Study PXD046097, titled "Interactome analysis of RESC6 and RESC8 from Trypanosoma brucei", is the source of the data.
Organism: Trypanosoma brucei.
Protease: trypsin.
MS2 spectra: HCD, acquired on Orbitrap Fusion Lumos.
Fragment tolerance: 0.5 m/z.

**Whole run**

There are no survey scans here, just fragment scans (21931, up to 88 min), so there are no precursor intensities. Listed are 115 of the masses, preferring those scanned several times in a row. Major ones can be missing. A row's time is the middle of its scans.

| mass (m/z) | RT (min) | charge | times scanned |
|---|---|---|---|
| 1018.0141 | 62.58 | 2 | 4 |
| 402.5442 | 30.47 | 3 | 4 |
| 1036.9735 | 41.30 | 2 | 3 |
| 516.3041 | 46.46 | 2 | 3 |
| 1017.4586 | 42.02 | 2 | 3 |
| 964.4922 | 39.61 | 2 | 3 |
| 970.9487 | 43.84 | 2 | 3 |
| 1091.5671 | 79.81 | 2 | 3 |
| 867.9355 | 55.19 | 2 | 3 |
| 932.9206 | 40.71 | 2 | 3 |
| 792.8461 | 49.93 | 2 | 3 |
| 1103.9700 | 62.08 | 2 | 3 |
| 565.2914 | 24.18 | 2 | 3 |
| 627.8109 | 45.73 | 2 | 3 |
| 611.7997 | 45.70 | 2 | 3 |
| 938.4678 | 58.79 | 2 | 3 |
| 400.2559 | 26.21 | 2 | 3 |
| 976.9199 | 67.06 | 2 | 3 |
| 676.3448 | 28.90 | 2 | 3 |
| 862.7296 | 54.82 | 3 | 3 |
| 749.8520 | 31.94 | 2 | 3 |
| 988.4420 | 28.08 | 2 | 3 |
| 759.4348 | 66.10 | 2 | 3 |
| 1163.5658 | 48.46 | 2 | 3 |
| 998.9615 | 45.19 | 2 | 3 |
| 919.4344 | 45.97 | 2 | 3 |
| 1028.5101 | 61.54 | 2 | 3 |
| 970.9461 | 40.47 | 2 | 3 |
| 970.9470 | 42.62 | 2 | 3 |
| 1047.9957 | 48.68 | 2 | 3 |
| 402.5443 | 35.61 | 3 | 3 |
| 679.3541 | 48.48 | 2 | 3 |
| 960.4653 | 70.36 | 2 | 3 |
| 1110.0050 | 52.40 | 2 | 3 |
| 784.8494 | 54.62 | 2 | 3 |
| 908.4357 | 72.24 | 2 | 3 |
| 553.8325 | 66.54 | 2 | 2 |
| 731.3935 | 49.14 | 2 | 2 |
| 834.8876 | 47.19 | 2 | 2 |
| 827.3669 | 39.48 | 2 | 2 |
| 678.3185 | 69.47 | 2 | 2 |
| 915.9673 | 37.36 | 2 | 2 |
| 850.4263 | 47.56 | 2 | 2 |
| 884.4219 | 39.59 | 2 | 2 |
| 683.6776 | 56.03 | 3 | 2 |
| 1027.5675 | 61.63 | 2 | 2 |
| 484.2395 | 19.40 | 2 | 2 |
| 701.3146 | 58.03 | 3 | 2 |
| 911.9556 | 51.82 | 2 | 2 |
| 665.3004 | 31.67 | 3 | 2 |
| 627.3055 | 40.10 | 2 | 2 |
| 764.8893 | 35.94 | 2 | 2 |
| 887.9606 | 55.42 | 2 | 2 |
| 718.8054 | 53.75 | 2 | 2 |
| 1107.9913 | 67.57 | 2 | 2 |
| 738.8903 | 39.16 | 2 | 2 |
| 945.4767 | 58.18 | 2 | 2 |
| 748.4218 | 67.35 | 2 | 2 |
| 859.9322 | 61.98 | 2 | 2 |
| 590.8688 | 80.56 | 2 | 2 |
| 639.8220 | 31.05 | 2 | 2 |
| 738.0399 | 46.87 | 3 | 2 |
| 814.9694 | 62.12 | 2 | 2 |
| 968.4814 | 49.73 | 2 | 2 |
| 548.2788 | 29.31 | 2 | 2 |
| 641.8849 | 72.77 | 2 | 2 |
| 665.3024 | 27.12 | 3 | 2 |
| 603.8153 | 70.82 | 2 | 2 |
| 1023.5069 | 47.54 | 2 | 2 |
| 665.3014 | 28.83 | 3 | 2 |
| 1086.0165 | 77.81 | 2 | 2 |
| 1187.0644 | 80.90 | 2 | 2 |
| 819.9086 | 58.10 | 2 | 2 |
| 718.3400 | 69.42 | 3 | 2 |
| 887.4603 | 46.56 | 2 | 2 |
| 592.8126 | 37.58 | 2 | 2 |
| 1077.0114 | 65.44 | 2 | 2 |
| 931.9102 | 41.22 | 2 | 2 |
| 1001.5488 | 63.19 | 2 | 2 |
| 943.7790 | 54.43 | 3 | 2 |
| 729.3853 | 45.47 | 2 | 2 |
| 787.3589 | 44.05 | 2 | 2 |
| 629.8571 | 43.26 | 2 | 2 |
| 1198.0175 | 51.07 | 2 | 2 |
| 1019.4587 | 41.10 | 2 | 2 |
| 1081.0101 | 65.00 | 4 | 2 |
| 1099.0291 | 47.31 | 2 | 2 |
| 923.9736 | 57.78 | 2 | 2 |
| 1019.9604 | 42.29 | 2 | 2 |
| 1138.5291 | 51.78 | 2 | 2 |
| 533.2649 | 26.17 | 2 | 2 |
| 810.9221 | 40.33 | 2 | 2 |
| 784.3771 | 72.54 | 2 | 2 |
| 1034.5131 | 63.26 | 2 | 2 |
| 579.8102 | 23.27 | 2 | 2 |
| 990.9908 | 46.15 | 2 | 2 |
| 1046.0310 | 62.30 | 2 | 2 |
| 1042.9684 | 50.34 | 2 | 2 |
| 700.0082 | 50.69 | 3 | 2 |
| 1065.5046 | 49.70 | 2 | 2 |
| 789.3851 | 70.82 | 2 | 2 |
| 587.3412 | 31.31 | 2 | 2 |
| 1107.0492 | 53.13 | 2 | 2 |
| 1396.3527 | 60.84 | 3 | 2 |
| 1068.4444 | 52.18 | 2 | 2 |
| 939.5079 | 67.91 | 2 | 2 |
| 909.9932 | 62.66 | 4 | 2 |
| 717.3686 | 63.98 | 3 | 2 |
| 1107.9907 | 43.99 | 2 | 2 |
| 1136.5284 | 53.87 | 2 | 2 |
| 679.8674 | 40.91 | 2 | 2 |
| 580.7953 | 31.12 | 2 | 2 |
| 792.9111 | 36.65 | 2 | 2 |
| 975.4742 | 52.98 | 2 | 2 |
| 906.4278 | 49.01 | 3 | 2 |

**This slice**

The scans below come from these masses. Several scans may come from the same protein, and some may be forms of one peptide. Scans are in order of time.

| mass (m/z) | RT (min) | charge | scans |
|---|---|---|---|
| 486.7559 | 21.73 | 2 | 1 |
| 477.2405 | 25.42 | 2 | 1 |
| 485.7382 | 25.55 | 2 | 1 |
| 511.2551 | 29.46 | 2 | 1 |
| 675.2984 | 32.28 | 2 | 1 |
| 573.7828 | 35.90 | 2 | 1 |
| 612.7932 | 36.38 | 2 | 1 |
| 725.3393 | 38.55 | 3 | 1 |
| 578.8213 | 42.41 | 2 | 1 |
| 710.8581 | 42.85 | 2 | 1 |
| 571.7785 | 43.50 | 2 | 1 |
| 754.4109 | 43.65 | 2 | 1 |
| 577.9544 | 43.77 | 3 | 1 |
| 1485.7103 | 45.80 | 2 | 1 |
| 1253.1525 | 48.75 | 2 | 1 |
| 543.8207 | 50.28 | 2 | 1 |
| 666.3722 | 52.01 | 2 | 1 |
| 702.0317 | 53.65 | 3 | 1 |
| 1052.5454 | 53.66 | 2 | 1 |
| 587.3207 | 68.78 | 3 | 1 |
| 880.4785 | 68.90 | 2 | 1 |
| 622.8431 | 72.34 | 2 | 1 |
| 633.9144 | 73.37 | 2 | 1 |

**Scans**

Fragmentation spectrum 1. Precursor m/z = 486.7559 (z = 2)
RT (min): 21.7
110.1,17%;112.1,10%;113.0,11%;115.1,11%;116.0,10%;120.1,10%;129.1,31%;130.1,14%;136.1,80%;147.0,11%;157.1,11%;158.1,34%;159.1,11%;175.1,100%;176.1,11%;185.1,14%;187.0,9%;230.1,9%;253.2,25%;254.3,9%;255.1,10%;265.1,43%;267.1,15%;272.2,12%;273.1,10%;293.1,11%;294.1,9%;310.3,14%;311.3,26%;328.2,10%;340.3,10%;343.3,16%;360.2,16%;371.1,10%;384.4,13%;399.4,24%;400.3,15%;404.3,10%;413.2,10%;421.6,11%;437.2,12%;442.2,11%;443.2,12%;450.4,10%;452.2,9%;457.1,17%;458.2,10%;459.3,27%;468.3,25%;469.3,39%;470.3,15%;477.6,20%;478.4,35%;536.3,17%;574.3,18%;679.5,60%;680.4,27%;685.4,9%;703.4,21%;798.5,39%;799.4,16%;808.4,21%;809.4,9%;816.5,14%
Suggested sequence: LREHFDR, high, 90%
Fragment annotation: 110.1 is immonium H, 120.1 is immonium F, 157.1 is y1-H2O, 158.1 is y1-NH3, 175.1 is y1, 253.2 is b2-NH3, 272.2 is y2-H2O, 399.4 is b3, 437.2 is y3, 536.3 is b4, 574.3 is y4, 685.4 is y5-H2O, 703.4 is y5, 798.5 is b6, 799.4 is b6 isotope

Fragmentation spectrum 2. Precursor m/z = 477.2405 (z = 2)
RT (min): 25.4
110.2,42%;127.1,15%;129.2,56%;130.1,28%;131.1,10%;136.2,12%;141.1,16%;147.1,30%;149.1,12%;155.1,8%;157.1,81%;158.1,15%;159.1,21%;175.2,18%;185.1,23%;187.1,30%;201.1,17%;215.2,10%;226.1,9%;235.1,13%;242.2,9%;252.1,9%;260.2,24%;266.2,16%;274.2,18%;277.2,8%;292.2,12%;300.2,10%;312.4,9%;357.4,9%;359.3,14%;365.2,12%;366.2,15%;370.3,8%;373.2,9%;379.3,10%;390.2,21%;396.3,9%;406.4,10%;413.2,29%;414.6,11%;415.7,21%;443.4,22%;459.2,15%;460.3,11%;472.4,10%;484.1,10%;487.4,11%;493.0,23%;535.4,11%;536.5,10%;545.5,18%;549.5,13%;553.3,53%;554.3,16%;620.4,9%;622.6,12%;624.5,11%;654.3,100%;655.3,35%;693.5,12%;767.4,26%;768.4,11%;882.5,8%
Suggested sequence: ADITYNTR, high, 95%
Fragment annotation: 136.2 is immonium Y, 157.1 is y1-H2O, 159.1 is a2, 175.2 is y1, 187.1 is b2, 277.2 is y4++, 300.2 is b3, 373.2 is y3-NH3 or a4, 390.2 is y3, 553.3 is y4, 554.3 is y4 isotope, 654.3 is y5, 655.3 is y5 isotope, 767.4 is y6, 768.4 is y6 isotope, 882.5 is y7

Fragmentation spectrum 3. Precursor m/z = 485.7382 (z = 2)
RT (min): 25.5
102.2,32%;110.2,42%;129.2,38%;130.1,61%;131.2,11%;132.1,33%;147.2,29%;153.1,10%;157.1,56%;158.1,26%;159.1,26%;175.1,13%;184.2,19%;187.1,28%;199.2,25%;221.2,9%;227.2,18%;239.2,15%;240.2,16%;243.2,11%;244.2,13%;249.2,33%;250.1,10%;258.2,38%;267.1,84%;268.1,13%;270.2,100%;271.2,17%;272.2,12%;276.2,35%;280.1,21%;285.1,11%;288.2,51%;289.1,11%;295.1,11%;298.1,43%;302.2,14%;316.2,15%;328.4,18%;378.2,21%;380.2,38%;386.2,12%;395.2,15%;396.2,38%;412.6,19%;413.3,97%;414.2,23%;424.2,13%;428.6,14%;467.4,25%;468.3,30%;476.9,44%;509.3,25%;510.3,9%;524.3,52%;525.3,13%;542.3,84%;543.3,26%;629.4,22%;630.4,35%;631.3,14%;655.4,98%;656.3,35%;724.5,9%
Suggested sequence: EWIEHEK, very high, 99%
Fragment annotation: 102.2 is a1, 110.2 is immonium H, 129.2 is y1-H2O, 147.2 is y1, 159.1 is immonium W, 276.2 is y2, 288.2 is a2, 298.1 is b2-H2O, 316.2 is b2, 328.4 is y5++, 395.2 is y3-H2O, 413.3 is y3, 414.2 is y3 isotope, 476.9 is parent-H2O++, 542.3 is y4, 543.3 is y4 isotope, 655.4 is y5, 656.3 is y5 isotope

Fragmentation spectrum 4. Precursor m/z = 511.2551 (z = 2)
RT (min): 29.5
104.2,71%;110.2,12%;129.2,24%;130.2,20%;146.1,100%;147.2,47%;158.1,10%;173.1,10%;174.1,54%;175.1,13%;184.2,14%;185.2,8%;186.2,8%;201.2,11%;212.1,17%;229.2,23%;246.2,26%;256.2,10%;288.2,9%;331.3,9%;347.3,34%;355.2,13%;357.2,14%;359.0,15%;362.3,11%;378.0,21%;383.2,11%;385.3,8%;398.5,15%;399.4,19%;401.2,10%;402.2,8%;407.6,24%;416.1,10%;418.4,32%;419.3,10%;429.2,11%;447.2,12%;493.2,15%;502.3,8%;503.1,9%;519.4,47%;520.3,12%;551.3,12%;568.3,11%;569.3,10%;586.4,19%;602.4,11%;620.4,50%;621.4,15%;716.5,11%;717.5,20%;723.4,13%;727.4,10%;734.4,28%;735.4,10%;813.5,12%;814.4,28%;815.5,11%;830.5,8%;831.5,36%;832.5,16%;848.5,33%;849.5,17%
Suggested sequence: [Acetyl]-MNNTTATVK, very high, 99%
Fragment annotation: 104.2 is immonium M, 146.1 is a1, 147.2 is y1, 174.1 is b1, 229.2 is y2-NH3, 246.2 is y2, 288.2 is b2, 347.3 is y3, 385.3 is b3-NH3, 402.2 is b3, 418.4 is y4, 419.3 is y4 isotope, 503.1 is b4, 519.4 is y5, 520.3 is y5 isotope, 586.4 is b5-H2O, 602.4 is y6-H2O, 620.4 is y6, 621.4 is y6 isotope, 716.5 is y7-H2O, 717.5 is y7-NH3, 734.4 is y7, 735.4 is y7 isotope, 830.5 is y8-H2O, 831.5 is y8-NH3, 832.5 is y8-NH3 isotope, 848.5 is y8, 849.5 is y8 isotope

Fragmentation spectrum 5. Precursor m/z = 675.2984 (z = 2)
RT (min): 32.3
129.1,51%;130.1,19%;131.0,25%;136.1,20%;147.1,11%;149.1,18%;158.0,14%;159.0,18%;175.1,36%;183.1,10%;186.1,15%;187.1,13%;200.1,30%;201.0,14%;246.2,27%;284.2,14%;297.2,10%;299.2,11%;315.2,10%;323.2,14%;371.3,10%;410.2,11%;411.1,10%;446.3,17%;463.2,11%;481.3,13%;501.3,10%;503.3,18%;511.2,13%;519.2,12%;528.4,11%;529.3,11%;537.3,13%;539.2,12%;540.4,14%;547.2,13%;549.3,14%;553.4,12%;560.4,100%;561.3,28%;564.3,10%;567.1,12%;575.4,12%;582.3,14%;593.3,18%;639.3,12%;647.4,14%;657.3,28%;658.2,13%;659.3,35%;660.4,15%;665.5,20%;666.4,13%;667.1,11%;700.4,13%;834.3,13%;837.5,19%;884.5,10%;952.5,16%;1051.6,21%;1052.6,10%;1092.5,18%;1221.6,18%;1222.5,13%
Suggested sequence: KEEEMYMYAR, very high, 99%
Fragment annotation: 136.1 is immonium Y, 175.1 is y1, 246.2 is y2, 540.4 is y4, 647.4 is b5, 834.3 is y6, 1092.5 is y8, 1221.6 is y9, 1222.5 is y9 isotope

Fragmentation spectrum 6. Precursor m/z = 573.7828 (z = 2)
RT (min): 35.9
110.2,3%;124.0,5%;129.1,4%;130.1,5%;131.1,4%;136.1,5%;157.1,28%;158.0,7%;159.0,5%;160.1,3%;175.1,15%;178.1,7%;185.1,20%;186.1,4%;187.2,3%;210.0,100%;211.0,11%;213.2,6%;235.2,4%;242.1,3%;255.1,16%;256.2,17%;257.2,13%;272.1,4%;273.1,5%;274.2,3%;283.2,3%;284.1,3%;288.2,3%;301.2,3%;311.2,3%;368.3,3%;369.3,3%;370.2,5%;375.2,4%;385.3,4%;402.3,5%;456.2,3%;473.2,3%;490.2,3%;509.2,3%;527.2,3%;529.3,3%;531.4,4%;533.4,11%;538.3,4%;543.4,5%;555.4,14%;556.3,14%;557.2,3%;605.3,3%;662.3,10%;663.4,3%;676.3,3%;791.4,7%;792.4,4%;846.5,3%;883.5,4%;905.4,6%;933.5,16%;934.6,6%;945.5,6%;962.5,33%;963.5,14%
Suggested sequence: ALGNEEMNLR, very high, 99%
Fragment annotation: 157.1 is a2 or y1-H2O, 175.1 is y1, 185.1 is b2, 242.1 is b3, 288.2 is y2, 385.3 is y3-NH3, 402.3 is y3, 533.4 is y4, 538.3 is y9++, 662.3 is y5, 663.4 is y5 isotope, 791.4 is y6, 792.4 is y6 isotope, 905.4 is y7, 945.5 is y8-NH3, 962.5 is y8, 963.5 is y8 isotope

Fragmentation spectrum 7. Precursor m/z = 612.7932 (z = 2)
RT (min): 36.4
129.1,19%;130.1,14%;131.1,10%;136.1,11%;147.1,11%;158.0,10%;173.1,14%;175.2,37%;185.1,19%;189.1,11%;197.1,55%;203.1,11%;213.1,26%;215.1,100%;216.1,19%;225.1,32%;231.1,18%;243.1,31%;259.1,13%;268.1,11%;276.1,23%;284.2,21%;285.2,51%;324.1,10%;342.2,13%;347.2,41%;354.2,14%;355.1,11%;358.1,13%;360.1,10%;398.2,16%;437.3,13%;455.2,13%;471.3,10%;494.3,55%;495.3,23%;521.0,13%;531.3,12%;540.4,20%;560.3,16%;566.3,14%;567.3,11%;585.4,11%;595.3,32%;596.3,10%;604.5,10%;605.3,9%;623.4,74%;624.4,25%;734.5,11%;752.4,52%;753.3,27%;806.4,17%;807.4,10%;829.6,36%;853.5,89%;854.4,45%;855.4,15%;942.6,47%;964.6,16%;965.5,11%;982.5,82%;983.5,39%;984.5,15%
Suggested sequence: ELETEEFATR, very high, 99%
Fragment annotation: 175.2 is y1, 215.1 is a2, 225.1 is b2-H2O, 243.1 is b2, 276.1 is y2, 347.2 is y3, 354.2 is b3-H2O, 455.2 is b4-H2O, 494.3 is y4, 495.3 is y4 isotope, 623.4 is y5, 624.4 is y5 isotope, 752.4 is y6, 753.3 is y6 isotope, 853.5 is y7, 854.4 is y7 isotope, 982.5 is y8, 983.5 is y8 isotope

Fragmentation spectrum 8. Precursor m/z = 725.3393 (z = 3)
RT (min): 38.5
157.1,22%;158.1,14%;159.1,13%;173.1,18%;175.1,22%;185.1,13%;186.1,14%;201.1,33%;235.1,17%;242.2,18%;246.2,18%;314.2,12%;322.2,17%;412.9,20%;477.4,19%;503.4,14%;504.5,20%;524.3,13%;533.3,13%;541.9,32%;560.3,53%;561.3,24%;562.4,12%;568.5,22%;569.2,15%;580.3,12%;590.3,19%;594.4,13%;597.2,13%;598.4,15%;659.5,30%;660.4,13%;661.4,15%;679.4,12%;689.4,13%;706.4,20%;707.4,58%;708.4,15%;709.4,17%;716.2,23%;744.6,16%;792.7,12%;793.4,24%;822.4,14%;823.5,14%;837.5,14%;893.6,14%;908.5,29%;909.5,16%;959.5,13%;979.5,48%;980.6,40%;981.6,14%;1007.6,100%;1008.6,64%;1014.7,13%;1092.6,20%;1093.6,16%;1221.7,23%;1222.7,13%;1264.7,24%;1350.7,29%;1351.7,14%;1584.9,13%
Suggested sequence: KQMAMPHEELAAQEEEFR, very high, 99%
Fragment annotation: 157.1 is y1-H2O, 175.1 is y1, 322.2 is y2, 412.9 is b7++, 477.4 is b8++, 541.9 is b9++, 580.3 is y4, 590.3 is b5, 598.4 is b10++, 709.4 is y5, 744.6 is y12++, 837.5 is y6, 908.5 is y7, 909.5 is y7 isotope, 959.5 is y16++, 979.5 is y8, 1092.6 is y9, 1093.6 is y9 isotope, 1221.7 is y10, 1222.7 is y10 isotope, 1350.7 is y11, 1351.7 is y11 isotope, 1584.9 is y13

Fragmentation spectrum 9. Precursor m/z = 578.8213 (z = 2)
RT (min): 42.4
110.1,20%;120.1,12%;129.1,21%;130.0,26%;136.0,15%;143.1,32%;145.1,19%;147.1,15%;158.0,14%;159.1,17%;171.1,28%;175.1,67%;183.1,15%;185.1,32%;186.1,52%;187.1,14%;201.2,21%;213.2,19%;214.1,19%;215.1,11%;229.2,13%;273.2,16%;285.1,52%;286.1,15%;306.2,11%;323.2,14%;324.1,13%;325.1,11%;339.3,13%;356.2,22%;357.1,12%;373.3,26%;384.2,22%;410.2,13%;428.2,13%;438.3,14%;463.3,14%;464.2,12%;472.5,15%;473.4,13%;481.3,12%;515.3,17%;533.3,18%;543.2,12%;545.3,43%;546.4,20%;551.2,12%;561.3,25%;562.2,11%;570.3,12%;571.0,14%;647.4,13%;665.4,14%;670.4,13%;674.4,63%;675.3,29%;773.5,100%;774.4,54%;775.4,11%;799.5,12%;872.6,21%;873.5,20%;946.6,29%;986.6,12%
Suggested sequence: GLNVVEGDVVR, very high, 98%
Fragment annotation: 143.1 is a2, 171.1 is b2, 175.1 is y1, 273.2 is y5++, 285.1 is b3, 356.2 is a4 or y3-NH3, 373.3 is y3, 384.2 is b4, 545.3 is y5, 546.4 is y5 isotope, 674.4 is y6, 675.3 is y6 isotope, 773.5 is y7, 774.4 is y7 isotope, 872.6 is y8, 986.6 is y9

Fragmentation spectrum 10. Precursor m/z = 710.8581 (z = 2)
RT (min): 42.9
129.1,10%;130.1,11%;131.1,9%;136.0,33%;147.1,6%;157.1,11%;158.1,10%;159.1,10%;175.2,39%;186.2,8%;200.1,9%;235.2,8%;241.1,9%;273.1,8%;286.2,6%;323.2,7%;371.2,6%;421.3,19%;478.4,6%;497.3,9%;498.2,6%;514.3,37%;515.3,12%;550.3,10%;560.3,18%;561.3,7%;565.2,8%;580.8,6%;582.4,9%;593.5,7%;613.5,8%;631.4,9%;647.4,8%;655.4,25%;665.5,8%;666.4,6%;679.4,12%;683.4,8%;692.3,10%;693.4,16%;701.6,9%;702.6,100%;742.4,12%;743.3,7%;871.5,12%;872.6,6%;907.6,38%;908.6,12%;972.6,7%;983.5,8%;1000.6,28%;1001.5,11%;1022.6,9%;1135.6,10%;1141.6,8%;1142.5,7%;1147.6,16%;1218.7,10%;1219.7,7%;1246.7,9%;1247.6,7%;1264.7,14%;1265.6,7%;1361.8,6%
Suggested sequence: REIDVEEEFVR, very high, 99%
Fragment annotation: 129.1 is a1, 157.1 is y1-H2O, 175.2 is y1, 286.2 is b2, 371.2 is a3, 421.3 is y3, 497.3 is b4-NH3, 514.3 is b4, 515.3 is b4 isotope, 550.3 is y4, 613.5 is b5, 679.4 is y5, 742.4 is b6, 743.3 is b6 isotope, 871.5 is b7, 872.6 is b7 isotope, 907.6 is y7, 908.6 is y7 isotope, 972.6 is a8, 983.5 is b8-NH3, 1000.6 is b8, 1001.5 is b8 isotope, 1022.6 is y8, 1135.6 is y9, 1147.6 is b9, 1246.7 is b10, 1264.7 is y10, 1265.6 is y10 isotope

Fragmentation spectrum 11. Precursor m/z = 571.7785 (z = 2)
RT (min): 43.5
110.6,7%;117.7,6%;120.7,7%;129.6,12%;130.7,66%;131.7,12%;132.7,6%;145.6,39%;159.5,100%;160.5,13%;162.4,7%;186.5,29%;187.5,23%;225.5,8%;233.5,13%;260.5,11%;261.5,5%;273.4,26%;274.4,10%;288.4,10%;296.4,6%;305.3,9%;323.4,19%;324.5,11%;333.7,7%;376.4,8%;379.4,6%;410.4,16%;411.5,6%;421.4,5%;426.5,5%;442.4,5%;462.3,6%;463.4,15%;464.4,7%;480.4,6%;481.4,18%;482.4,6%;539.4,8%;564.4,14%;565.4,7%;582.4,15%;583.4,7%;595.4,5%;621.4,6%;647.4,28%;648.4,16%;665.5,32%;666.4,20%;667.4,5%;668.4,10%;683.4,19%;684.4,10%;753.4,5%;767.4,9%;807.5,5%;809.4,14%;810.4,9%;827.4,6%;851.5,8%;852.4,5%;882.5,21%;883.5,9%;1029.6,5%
Suggested sequence: LFDVEYNSR, high, 90%
Fragment annotation: 539.4 is y4, 668.4 is y5, 767.4 is y6 or b6, 882.5 is y7, 883.5 is y7 isotope, 1029.6 is y8

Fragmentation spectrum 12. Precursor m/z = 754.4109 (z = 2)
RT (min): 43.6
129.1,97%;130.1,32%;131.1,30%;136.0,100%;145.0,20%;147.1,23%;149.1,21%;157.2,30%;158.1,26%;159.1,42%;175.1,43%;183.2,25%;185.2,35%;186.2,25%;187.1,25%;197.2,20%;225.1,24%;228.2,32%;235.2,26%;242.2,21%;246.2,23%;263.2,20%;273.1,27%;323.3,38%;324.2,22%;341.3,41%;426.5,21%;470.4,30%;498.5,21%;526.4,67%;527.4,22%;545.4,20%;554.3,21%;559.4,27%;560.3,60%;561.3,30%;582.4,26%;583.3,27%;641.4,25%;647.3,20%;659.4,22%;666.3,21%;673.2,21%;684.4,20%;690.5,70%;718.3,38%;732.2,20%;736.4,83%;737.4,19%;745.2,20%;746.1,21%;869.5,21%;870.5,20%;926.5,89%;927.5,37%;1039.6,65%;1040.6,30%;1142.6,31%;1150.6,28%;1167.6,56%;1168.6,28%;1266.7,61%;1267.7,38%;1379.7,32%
Suggested sequence: KLVQIGDIDYSTR, very high, 99%
Fragment annotation: 136.0 is immonium Y, 157.2 is y1-H2O, 175.1 is y1, 225.1 is b2-NH3, 242.2 is b2, 323.3 is b3-H2O, 341.3 is b3, 526.4 is y4, 527.4 is y4 isotope, 582.4 is b5, 641.4 is y5, 690.5 is y12++, 869.5 is y7, 926.5 is y8, 927.5 is y8 isotope, 1039.6 is y9, 1040.6 is y9 isotope, 1150.6 is y10-NH3, 1167.6 is y10, 1168.6 is y10 isotope, 1266.7 is y11, 1267.7 is y11 isotope, 1379.7 is y12

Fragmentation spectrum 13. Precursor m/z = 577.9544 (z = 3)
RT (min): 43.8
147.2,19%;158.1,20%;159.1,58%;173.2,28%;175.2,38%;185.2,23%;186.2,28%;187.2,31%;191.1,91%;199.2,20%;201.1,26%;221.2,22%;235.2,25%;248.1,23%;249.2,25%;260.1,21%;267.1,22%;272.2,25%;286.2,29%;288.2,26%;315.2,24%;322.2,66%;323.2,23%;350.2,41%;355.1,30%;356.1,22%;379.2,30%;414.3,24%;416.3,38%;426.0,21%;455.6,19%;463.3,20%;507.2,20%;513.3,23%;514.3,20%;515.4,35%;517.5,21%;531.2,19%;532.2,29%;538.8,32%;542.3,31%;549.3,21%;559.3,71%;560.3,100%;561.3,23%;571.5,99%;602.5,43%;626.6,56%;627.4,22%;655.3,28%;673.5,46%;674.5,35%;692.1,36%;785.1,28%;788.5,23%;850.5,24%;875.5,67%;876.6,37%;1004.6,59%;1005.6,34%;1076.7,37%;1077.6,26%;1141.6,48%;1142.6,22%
Suggested sequence: YWLQHESDASVQLR, very high, 99%
Fragment annotation: 158.1 is y1-NH3, 159.1 is immonium W, 175.2 is y1, 288.2 is y2, 322.2 is a2, 350.2 is b2, 416.3 is y3, 463.3 is b3, 515.4 is y4, 571.5 is y10++, 602.5 is y5, 673.5 is y6, 692.1 is y12++, 785.1 is y13++, 788.5 is y7, 875.5 is y8, 876.6 is y8 isotope, 1004.6 is y9, 1005.6 is y9 isotope, 1141.6 is y10, 1142.6 is y10 isotope

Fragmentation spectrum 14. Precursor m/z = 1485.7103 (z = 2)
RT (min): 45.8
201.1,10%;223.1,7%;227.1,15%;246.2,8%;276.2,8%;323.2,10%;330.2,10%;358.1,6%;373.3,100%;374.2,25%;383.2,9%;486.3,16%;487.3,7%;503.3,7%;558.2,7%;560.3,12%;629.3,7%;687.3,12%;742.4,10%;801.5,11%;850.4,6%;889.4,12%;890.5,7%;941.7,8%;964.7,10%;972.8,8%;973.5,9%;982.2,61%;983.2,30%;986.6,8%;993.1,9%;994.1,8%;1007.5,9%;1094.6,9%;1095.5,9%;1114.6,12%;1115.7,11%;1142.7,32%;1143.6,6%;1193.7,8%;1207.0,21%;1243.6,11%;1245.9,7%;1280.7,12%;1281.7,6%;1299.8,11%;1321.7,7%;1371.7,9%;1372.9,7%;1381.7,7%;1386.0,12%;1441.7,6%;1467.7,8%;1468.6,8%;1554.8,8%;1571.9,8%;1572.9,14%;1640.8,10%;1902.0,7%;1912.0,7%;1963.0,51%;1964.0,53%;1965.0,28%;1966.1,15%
Suggested sequence: AEELDEPVADTEVAEKEPTDSEVIPEK isolated at M+1, very high, 99%
Fragment annotation: 201.1 is b2, 276.2 is y2, 330.2 is b3, 373.3 is y3, 374.2 is y3 isotope, 486.3 is y4, 487.3 is y4 isotope, 558.2 is b5, 687.3 is b6, 801.5 is y7, 1114.6 is y10, 1207.0 is y22++, 1243.6 is y11, 1371.7 is y12, 1441.7 is a14, 1554.8 is y14-NH3, 1571.9 is y14

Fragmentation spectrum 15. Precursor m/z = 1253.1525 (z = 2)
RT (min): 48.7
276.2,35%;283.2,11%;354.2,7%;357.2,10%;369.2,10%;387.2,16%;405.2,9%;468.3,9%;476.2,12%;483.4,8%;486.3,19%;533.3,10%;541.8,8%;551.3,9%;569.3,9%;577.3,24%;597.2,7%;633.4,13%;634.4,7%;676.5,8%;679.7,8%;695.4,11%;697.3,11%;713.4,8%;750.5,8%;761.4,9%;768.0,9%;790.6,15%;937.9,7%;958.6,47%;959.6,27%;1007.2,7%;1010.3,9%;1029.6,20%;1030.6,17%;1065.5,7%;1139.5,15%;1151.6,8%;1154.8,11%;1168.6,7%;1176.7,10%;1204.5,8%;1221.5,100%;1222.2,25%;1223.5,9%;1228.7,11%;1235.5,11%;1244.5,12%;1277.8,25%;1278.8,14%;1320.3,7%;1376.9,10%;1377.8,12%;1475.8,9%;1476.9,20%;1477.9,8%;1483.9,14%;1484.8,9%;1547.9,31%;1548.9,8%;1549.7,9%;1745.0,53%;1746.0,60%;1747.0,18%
Suggested sequence: VETGVM[Oxidation]KPGDVVTFAPANVTTEVK, very high, 99%
Fragment annotation: 369.2 is b4-H2O, 387.2 is b4, 468.3 is b5-H2O, 476.2 is y4, 486.3 is b5, 577.3 is y5, 633.4 is b6, 676.5 is y6, 761.4 is b7, 790.6 is y7, 958.6 is y9, 959.6 is y9 isotope, 1029.6 is y10, 1030.6 is b10, 1139.5 is y22++, 1176.7 is y11, 1228.7 is b12, 1244.5 is parent-H2O++, 1277.8 is y12, 1278.8 is y12 isotope, 1376.9 is y13, 1475.8 is y14, 1476.9 is b14, 1477.9 is b14 isotope, 1547.9 is b15, 1548.9 is b15 isotope, 1745.0 is y17, 1746.0 is y17 isotope

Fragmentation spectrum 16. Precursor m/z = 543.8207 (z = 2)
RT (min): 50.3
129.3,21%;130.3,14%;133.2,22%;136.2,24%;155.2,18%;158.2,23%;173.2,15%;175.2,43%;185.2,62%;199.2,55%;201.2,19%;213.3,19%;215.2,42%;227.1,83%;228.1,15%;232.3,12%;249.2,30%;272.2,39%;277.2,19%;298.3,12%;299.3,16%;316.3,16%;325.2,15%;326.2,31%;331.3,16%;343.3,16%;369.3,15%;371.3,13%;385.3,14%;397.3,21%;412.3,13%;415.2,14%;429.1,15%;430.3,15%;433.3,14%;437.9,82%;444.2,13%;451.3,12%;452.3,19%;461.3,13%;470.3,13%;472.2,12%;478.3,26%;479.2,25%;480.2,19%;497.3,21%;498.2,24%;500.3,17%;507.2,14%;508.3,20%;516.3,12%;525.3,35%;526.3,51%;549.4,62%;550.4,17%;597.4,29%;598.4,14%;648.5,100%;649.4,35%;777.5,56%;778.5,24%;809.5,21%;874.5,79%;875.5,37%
Suggested sequence: LVPEVAFVGR, very high, 99%
Fragment annotation: 158.2 is y1-NH3, 175.2 is y1, 185.2 is a2, 213.3 is b2, 232.3 is y2, 331.3 is y3, 437.9 is y8++, 461.3 is y4-NH3, 478.3 is y4, 549.4 is y5, 550.4 is y5 isotope, 648.5 is y6, 649.4 is y6 isotope, 777.5 is y7, 778.5 is y7 isotope, 874.5 is y8, 875.5 is y8 isotope

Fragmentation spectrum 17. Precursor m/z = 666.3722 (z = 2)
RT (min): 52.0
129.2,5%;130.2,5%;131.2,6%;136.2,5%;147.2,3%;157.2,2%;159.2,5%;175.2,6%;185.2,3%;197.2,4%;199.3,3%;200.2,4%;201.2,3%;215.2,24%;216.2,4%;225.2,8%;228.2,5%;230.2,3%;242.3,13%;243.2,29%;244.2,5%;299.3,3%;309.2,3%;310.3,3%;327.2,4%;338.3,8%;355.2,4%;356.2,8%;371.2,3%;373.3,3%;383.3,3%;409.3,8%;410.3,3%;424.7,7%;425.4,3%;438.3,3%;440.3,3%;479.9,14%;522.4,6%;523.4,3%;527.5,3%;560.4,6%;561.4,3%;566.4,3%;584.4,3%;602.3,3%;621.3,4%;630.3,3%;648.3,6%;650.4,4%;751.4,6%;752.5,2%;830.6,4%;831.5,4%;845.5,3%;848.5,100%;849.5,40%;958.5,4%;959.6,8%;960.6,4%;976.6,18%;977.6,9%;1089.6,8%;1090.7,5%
Suggested sequence: ELLQPTQISFR, very high, 99%
Fragment annotation: 157.2 is y1-H2O, 175.2 is y1, 215.2 is a2, 225.2 is b2-H2O, 243.2 is b2, 338.3 is b3-H2O, 356.2 is b3, 409.3 is y3, 410.3 is y3 isotope, 479.9 is y8-H2O++, 522.4 is y4, 523.4 is y4 isotope, 650.4 is y5, 751.4 is y6, 752.5 is y6 isotope, 830.6 is y7-H2O, 848.5 is y7, 849.5 is y7 isotope, 958.5 is y8-H2O, 959.6 is y8-NH3, 960.6 is y8-NH3 isotope, 976.6 is y8, 977.6 is y8 isotope, 1089.6 is y9, 1090.7 is y9 isotope

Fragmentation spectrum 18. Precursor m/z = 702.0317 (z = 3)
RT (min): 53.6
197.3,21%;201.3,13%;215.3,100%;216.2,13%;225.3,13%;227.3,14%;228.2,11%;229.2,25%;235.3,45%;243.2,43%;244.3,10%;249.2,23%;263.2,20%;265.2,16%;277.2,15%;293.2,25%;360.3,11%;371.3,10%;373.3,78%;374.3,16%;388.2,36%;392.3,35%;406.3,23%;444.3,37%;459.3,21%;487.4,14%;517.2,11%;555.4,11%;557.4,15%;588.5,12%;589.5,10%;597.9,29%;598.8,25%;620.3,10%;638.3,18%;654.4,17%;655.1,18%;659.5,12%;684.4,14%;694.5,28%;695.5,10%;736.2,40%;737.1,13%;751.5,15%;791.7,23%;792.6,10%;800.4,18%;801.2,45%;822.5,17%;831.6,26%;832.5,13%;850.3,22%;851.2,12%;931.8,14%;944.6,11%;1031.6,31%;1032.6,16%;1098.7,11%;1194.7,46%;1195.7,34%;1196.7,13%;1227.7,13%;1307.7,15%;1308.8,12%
Suggested sequence: ELYVEYIYSLHHIAPEK, very high, 99%
Fragment annotation: 215.3 is a2, 225.3 is b2-H2O, 243.2 is b2, 373.3 is y3, 374.3 is y3 isotope, 388.2 is b3-H2O, 406.3 is b3, 444.3 is y4, 487.4 is b4-H2O, 557.4 is y5, 597.9 is y10++, 654.4 is y11++, 694.5 is y6, 695.5 is y6 isotope, 736.2 is y12++, 800.4 is y13++, 831.6 is y7, 832.5 is y7 isotope, 850.3 is y14++, 931.8 is y15++, 944.6 is y8, 1031.6 is y9, 1032.6 is y9 isotope, 1194.7 is y10, 1195.7 is y10 isotope, 1307.7 is y11, 1308.8 is y11 isotope

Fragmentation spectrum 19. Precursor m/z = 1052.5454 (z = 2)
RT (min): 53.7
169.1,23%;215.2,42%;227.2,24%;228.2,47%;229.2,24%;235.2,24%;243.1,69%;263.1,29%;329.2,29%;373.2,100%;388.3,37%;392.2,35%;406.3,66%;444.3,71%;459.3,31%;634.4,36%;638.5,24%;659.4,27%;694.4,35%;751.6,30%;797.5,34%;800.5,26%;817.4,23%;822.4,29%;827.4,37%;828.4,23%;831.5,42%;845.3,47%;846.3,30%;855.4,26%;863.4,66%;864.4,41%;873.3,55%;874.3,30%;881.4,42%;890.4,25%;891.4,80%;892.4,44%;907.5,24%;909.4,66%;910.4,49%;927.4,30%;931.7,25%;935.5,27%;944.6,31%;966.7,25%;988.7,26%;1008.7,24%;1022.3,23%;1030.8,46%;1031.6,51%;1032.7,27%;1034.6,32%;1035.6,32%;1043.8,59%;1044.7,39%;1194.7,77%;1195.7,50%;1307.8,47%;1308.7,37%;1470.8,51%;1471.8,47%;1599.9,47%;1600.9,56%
The same neutral mass as scan 18, in a different charge state and at about the same time. Shared peaks include that scan's y6, y7, y8, y9, y10, y11, y13++ and y15++.
Suggested sequence: ELYVEYIYSLHHIAPEK, very high, 99%
Fragment annotation: 215.2 is a2, 243.1 is b2, 373.2 is y3, 388.3 is b3-H2O, 406.3 is b3, 444.3 is y4, 634.4 is b5, 694.4 is y6, 797.5 is b6, 800.5 is y13++, 831.5 is y7, 927.4 is y8-NH3, 931.7 is y15++, 944.6 is y8, 1031.6 is y9, 1032.7 is y9 isotope, 1043.8 is parent-H2O++, 1194.7 is y10, 1195.7 is y10 isotope, 1307.8 is y11, 1308.7 is y11 isotope, 1470.8 is y12, 1471.8 is y12 isotope, 1599.9 is y13, 1600.9 is y13 isotope

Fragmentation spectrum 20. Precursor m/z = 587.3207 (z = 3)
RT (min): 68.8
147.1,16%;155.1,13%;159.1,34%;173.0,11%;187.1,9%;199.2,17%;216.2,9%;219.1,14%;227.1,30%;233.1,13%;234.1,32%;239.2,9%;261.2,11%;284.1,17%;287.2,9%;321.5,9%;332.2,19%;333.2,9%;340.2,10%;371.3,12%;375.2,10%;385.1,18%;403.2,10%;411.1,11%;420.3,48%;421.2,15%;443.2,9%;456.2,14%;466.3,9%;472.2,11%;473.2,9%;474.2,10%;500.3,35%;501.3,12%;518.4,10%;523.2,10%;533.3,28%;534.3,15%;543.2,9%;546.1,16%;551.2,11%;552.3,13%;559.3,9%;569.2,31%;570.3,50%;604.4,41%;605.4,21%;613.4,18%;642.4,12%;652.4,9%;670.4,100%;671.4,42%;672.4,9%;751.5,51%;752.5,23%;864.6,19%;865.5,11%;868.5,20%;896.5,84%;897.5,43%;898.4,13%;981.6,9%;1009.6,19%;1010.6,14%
Suggested sequence: VRDELGPELFALWSK, very high, 99%
Fragment annotation: 147.1 is y1, 159.1 is immonium W, 216.2 is y2-H2O, 234.1 is y2, 239.2 is b2-NH3, 371.3 is b3, 420.3 is y3, 421.2 is y3 isotope, 500.3 is b4, 501.3 is b4 isotope, 533.3 is y4, 546.1 is y9++, 604.4 is y5, 605.4 is y5 isotope, 613.4 is b5, 642.4 is a6, 652.4 is b6-H2O, 670.4 is b6, 671.4 is b6 isotope, 751.5 is y6, 752.5 is y6 isotope, 864.6 is y7, 865.5 is y7 isotope, 896.5 is b8, 897.5 is b8 isotope, 1009.6 is b9, 1010.6 is b9 isotope

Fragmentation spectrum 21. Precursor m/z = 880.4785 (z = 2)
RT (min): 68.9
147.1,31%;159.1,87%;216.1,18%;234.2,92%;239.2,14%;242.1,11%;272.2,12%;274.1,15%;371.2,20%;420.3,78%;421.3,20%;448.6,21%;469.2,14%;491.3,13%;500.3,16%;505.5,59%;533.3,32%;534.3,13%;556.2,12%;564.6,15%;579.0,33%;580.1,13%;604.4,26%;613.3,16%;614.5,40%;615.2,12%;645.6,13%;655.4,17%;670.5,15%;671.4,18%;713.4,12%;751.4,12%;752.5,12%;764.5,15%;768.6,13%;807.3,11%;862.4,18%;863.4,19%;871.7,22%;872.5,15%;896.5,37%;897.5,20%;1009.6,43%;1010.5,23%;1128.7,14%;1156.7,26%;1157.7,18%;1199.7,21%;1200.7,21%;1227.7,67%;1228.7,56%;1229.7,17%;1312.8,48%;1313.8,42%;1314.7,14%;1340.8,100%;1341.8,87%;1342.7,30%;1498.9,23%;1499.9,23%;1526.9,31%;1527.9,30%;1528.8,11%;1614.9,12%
Same neutral mass as scan 20, at another charge and at about the same time. The peaks in common include scan 20's b8, b9, y1, y2, y3, y4, y5 and y6.
Suggested sequence: VRDELGPELFALWSK, very high, 99%
Fragment annotation: 147.1 is y1, 159.1 is immonium W, 216.1 is y2-H2O, 234.2 is y2, 239.2 is b2-NH3, 371.2 is b3, 420.3 is y3, 421.3 is y3 isotope, 500.3 is b4, 505.5 is b9++, 533.3 is y4, 534.3 is y4 isotope, 579.0 is b10++, 604.4 is y5, 613.3 is b5, 614.5 is b11++, 670.5 is b6, 751.4 is y6, 871.7 is parent-H2O++, 896.5 is b8, 897.5 is b8 isotope, 1009.6 is b9, 1010.5 is b9 isotope, 1128.7 is a10, 1156.7 is b10, 1157.7 is b10 isotope, 1199.7 is a11, 1227.7 is b11, 1228.7 is b11 isotope, 1340.8 is b12, 1341.8 is b12 isotope, 1498.9 is a13, 1526.9 is b13, 1527.9 is b13 isotope

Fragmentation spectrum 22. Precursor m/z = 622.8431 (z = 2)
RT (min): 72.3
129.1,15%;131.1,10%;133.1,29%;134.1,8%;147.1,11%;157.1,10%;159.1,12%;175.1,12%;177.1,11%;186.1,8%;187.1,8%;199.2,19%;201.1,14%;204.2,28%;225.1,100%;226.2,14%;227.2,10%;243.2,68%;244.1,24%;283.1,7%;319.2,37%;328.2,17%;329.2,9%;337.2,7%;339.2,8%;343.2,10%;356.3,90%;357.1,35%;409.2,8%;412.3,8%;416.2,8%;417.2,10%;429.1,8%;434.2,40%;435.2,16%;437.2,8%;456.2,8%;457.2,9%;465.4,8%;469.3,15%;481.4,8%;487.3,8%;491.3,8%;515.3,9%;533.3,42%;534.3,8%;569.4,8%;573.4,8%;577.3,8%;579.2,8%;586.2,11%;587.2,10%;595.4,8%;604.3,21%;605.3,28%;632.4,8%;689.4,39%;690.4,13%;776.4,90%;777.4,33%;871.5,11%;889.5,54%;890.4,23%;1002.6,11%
Suggested sequence: [Acetyl]-SLLLSGVVDDGK, very high, 99%
Fragment annotation: 129.1 is y1-H2O, 147.1 is y1, 186.1 is y2-H2O, 204.2 is y2, 225.1 is b2-H2O, 243.2 is b2, 319.2 is y3, 328.2 is a3, 339.2 is b3-NH3, 356.3 is b3, 416.2 is y4-H2O, 417.2 is y4-NH3, 434.2 is y4, 435.2 is y4 isotope, 469.3 is b4, 515.3 is y5-H2O, 533.3 is y5, 534.3 is y5 isotope, 595.4 is b6-H2O, 632.4 is y6, 689.4 is y7, 690.4 is y7 isotope, 776.4 is y8, 777.4 is y8 isotope, 871.5 is y9-H2O, 889.5 is y9, 890.4 is y9 isotope, 1002.6 is y10

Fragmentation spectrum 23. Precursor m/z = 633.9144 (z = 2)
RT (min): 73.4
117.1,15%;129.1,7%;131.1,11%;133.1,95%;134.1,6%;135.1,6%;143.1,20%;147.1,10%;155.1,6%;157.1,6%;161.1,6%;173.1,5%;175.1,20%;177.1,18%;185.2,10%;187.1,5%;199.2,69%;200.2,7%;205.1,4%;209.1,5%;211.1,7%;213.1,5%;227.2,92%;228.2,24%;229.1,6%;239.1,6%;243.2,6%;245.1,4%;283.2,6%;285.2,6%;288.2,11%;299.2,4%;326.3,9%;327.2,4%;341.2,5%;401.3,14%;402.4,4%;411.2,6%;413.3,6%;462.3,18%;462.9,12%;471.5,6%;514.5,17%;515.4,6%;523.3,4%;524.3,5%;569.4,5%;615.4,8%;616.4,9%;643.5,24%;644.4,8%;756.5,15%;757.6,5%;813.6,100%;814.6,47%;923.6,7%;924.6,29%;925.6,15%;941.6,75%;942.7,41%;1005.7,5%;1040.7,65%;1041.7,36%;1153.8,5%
Suggested sequence: LLVQGLEIILR, very high, 99%
Fragment annotation: 157.1 is y1-H2O, 175.1 is y1, 199.2 is a2, 209.1 is b2-H2O, 227.2 is b2, 288.2 is y2, 326.3 is b3, 401.3 is y3, 402.4 is y3 isotope, 462.3 is y8-H2O++, 471.5 is y8++, 514.5 is y4, 515.4 is y4 isotope, 643.5 is y5, 644.4 is y5 isotope, 756.5 is y6, 757.6 is y6 isotope, 813.6 is y7, 814.6 is y7 isotope, 923.6 is y8-H2O, 924.6 is y8-NH3, 925.6 is y8-NH3 isotope, 941.6 is y8, 942.7 is y8 isotope, 1040.7 is y9, 1041.7 is y9 isotope, 1153.8 is y10

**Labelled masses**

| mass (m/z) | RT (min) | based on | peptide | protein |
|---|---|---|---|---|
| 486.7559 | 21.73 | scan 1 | LREHFDR | Uncharacterized protein (Q38DR3) |
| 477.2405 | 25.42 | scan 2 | ADITYNTR | Tb05.3C6.760 |
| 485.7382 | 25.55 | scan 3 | EWIEHEK | Tb03.5L5.480 |
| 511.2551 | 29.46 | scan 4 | [Acetyl]-MNNTTATVK | H1B80 |
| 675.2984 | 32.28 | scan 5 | KEEEMYMYAR | Tb03.5L5.480 |
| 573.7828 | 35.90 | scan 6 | ALGNEEMNLR | Tb03.5L5.480 |
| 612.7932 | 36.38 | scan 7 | ELETEEFATR | Tb03.5L5.480 |
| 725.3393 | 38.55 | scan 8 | KQMAMPHEELAAQEEEFR | Tb03.5L5.480 |
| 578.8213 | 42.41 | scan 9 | GLNVVEGDVVR | TRUD domain-containing protein (Q385G9) |
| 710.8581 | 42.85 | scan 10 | REIDVEEEFVR | Tb03.5L5.480 |
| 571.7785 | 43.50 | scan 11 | LFDVEYNSR | Tb03.5L5.480 |
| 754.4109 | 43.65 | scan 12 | KLVQIGDIDYSTR | TRUD domain-containing protein (Q385G9) |
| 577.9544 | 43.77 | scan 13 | YWLQHESDASVQLR | Tb03.5L5.480 |
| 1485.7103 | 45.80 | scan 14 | AEELDEPVADTEVAEKEPTDSEVIPEK isolated at M+1 | Tb03.5L5.480 |
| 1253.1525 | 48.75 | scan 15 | VETGVM[Oxidation]KPGDVVTFAPANVTTEVK | TEF1 |
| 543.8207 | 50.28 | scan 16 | LVPEVAFVGR | Tb08.26A17.870 |
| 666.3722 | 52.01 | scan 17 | ELLQPTQISFR | Tb08.26A17.870 |
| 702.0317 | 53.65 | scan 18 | ELYVEYIYSLHHIAPEK | Tb03.5L5.480 |
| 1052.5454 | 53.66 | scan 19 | ELYVEYIYSLHHIAPEK | Tb03.5L5.480 |
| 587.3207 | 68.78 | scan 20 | VRDELGPELFALWSK | Uncharacterized protein (Q38DR3) |
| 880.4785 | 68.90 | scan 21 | VRDELGPELFALWSK | Uncharacterized protein (Q38DR3) |
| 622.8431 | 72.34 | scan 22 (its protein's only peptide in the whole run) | [Acetyl]-SLLLSGVVDDGK | Peroxisomal membrane protein PEX14 (Q38CL4) (rests on one peptide) |
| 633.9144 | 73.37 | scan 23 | LLVQGLEIILR | Tb03.5L5.480 |

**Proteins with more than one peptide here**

- Scans 1, 20 and 21: 2 peptides of Uncharacterized protein (Tb09.211.2430, Q38DR3). These scans cover residues 194-200 and 263-277 of its 602 residues.
- Scans 3, 5, 6, 7, 8, 10, 11, 13, 14, 18, 19 and 23: 11 peptides of Paraflagellar rod protein (Tb03.5L5.480, Q580U4). These scans cover residues 172-185, 379-396, 425-434, 447-457, 485-491, 566-574, 617-627, 707-716, 1091-1100, 1170-1186 and 1258-1284 of its 2128 residues.
- Scans 9 and 12: 2 peptides of TRUD domain-containing protein (Tb11.02.3800, Q385G9). These scans cover residues 400-410 and 540-552 of its 616 residues.
- Scans 16 and 17: 2 peptides of G domain-containing protein (Tb08.26A17.870, Q57XB3). These scans cover residues 134-144 and 245-254 of its 477 residues.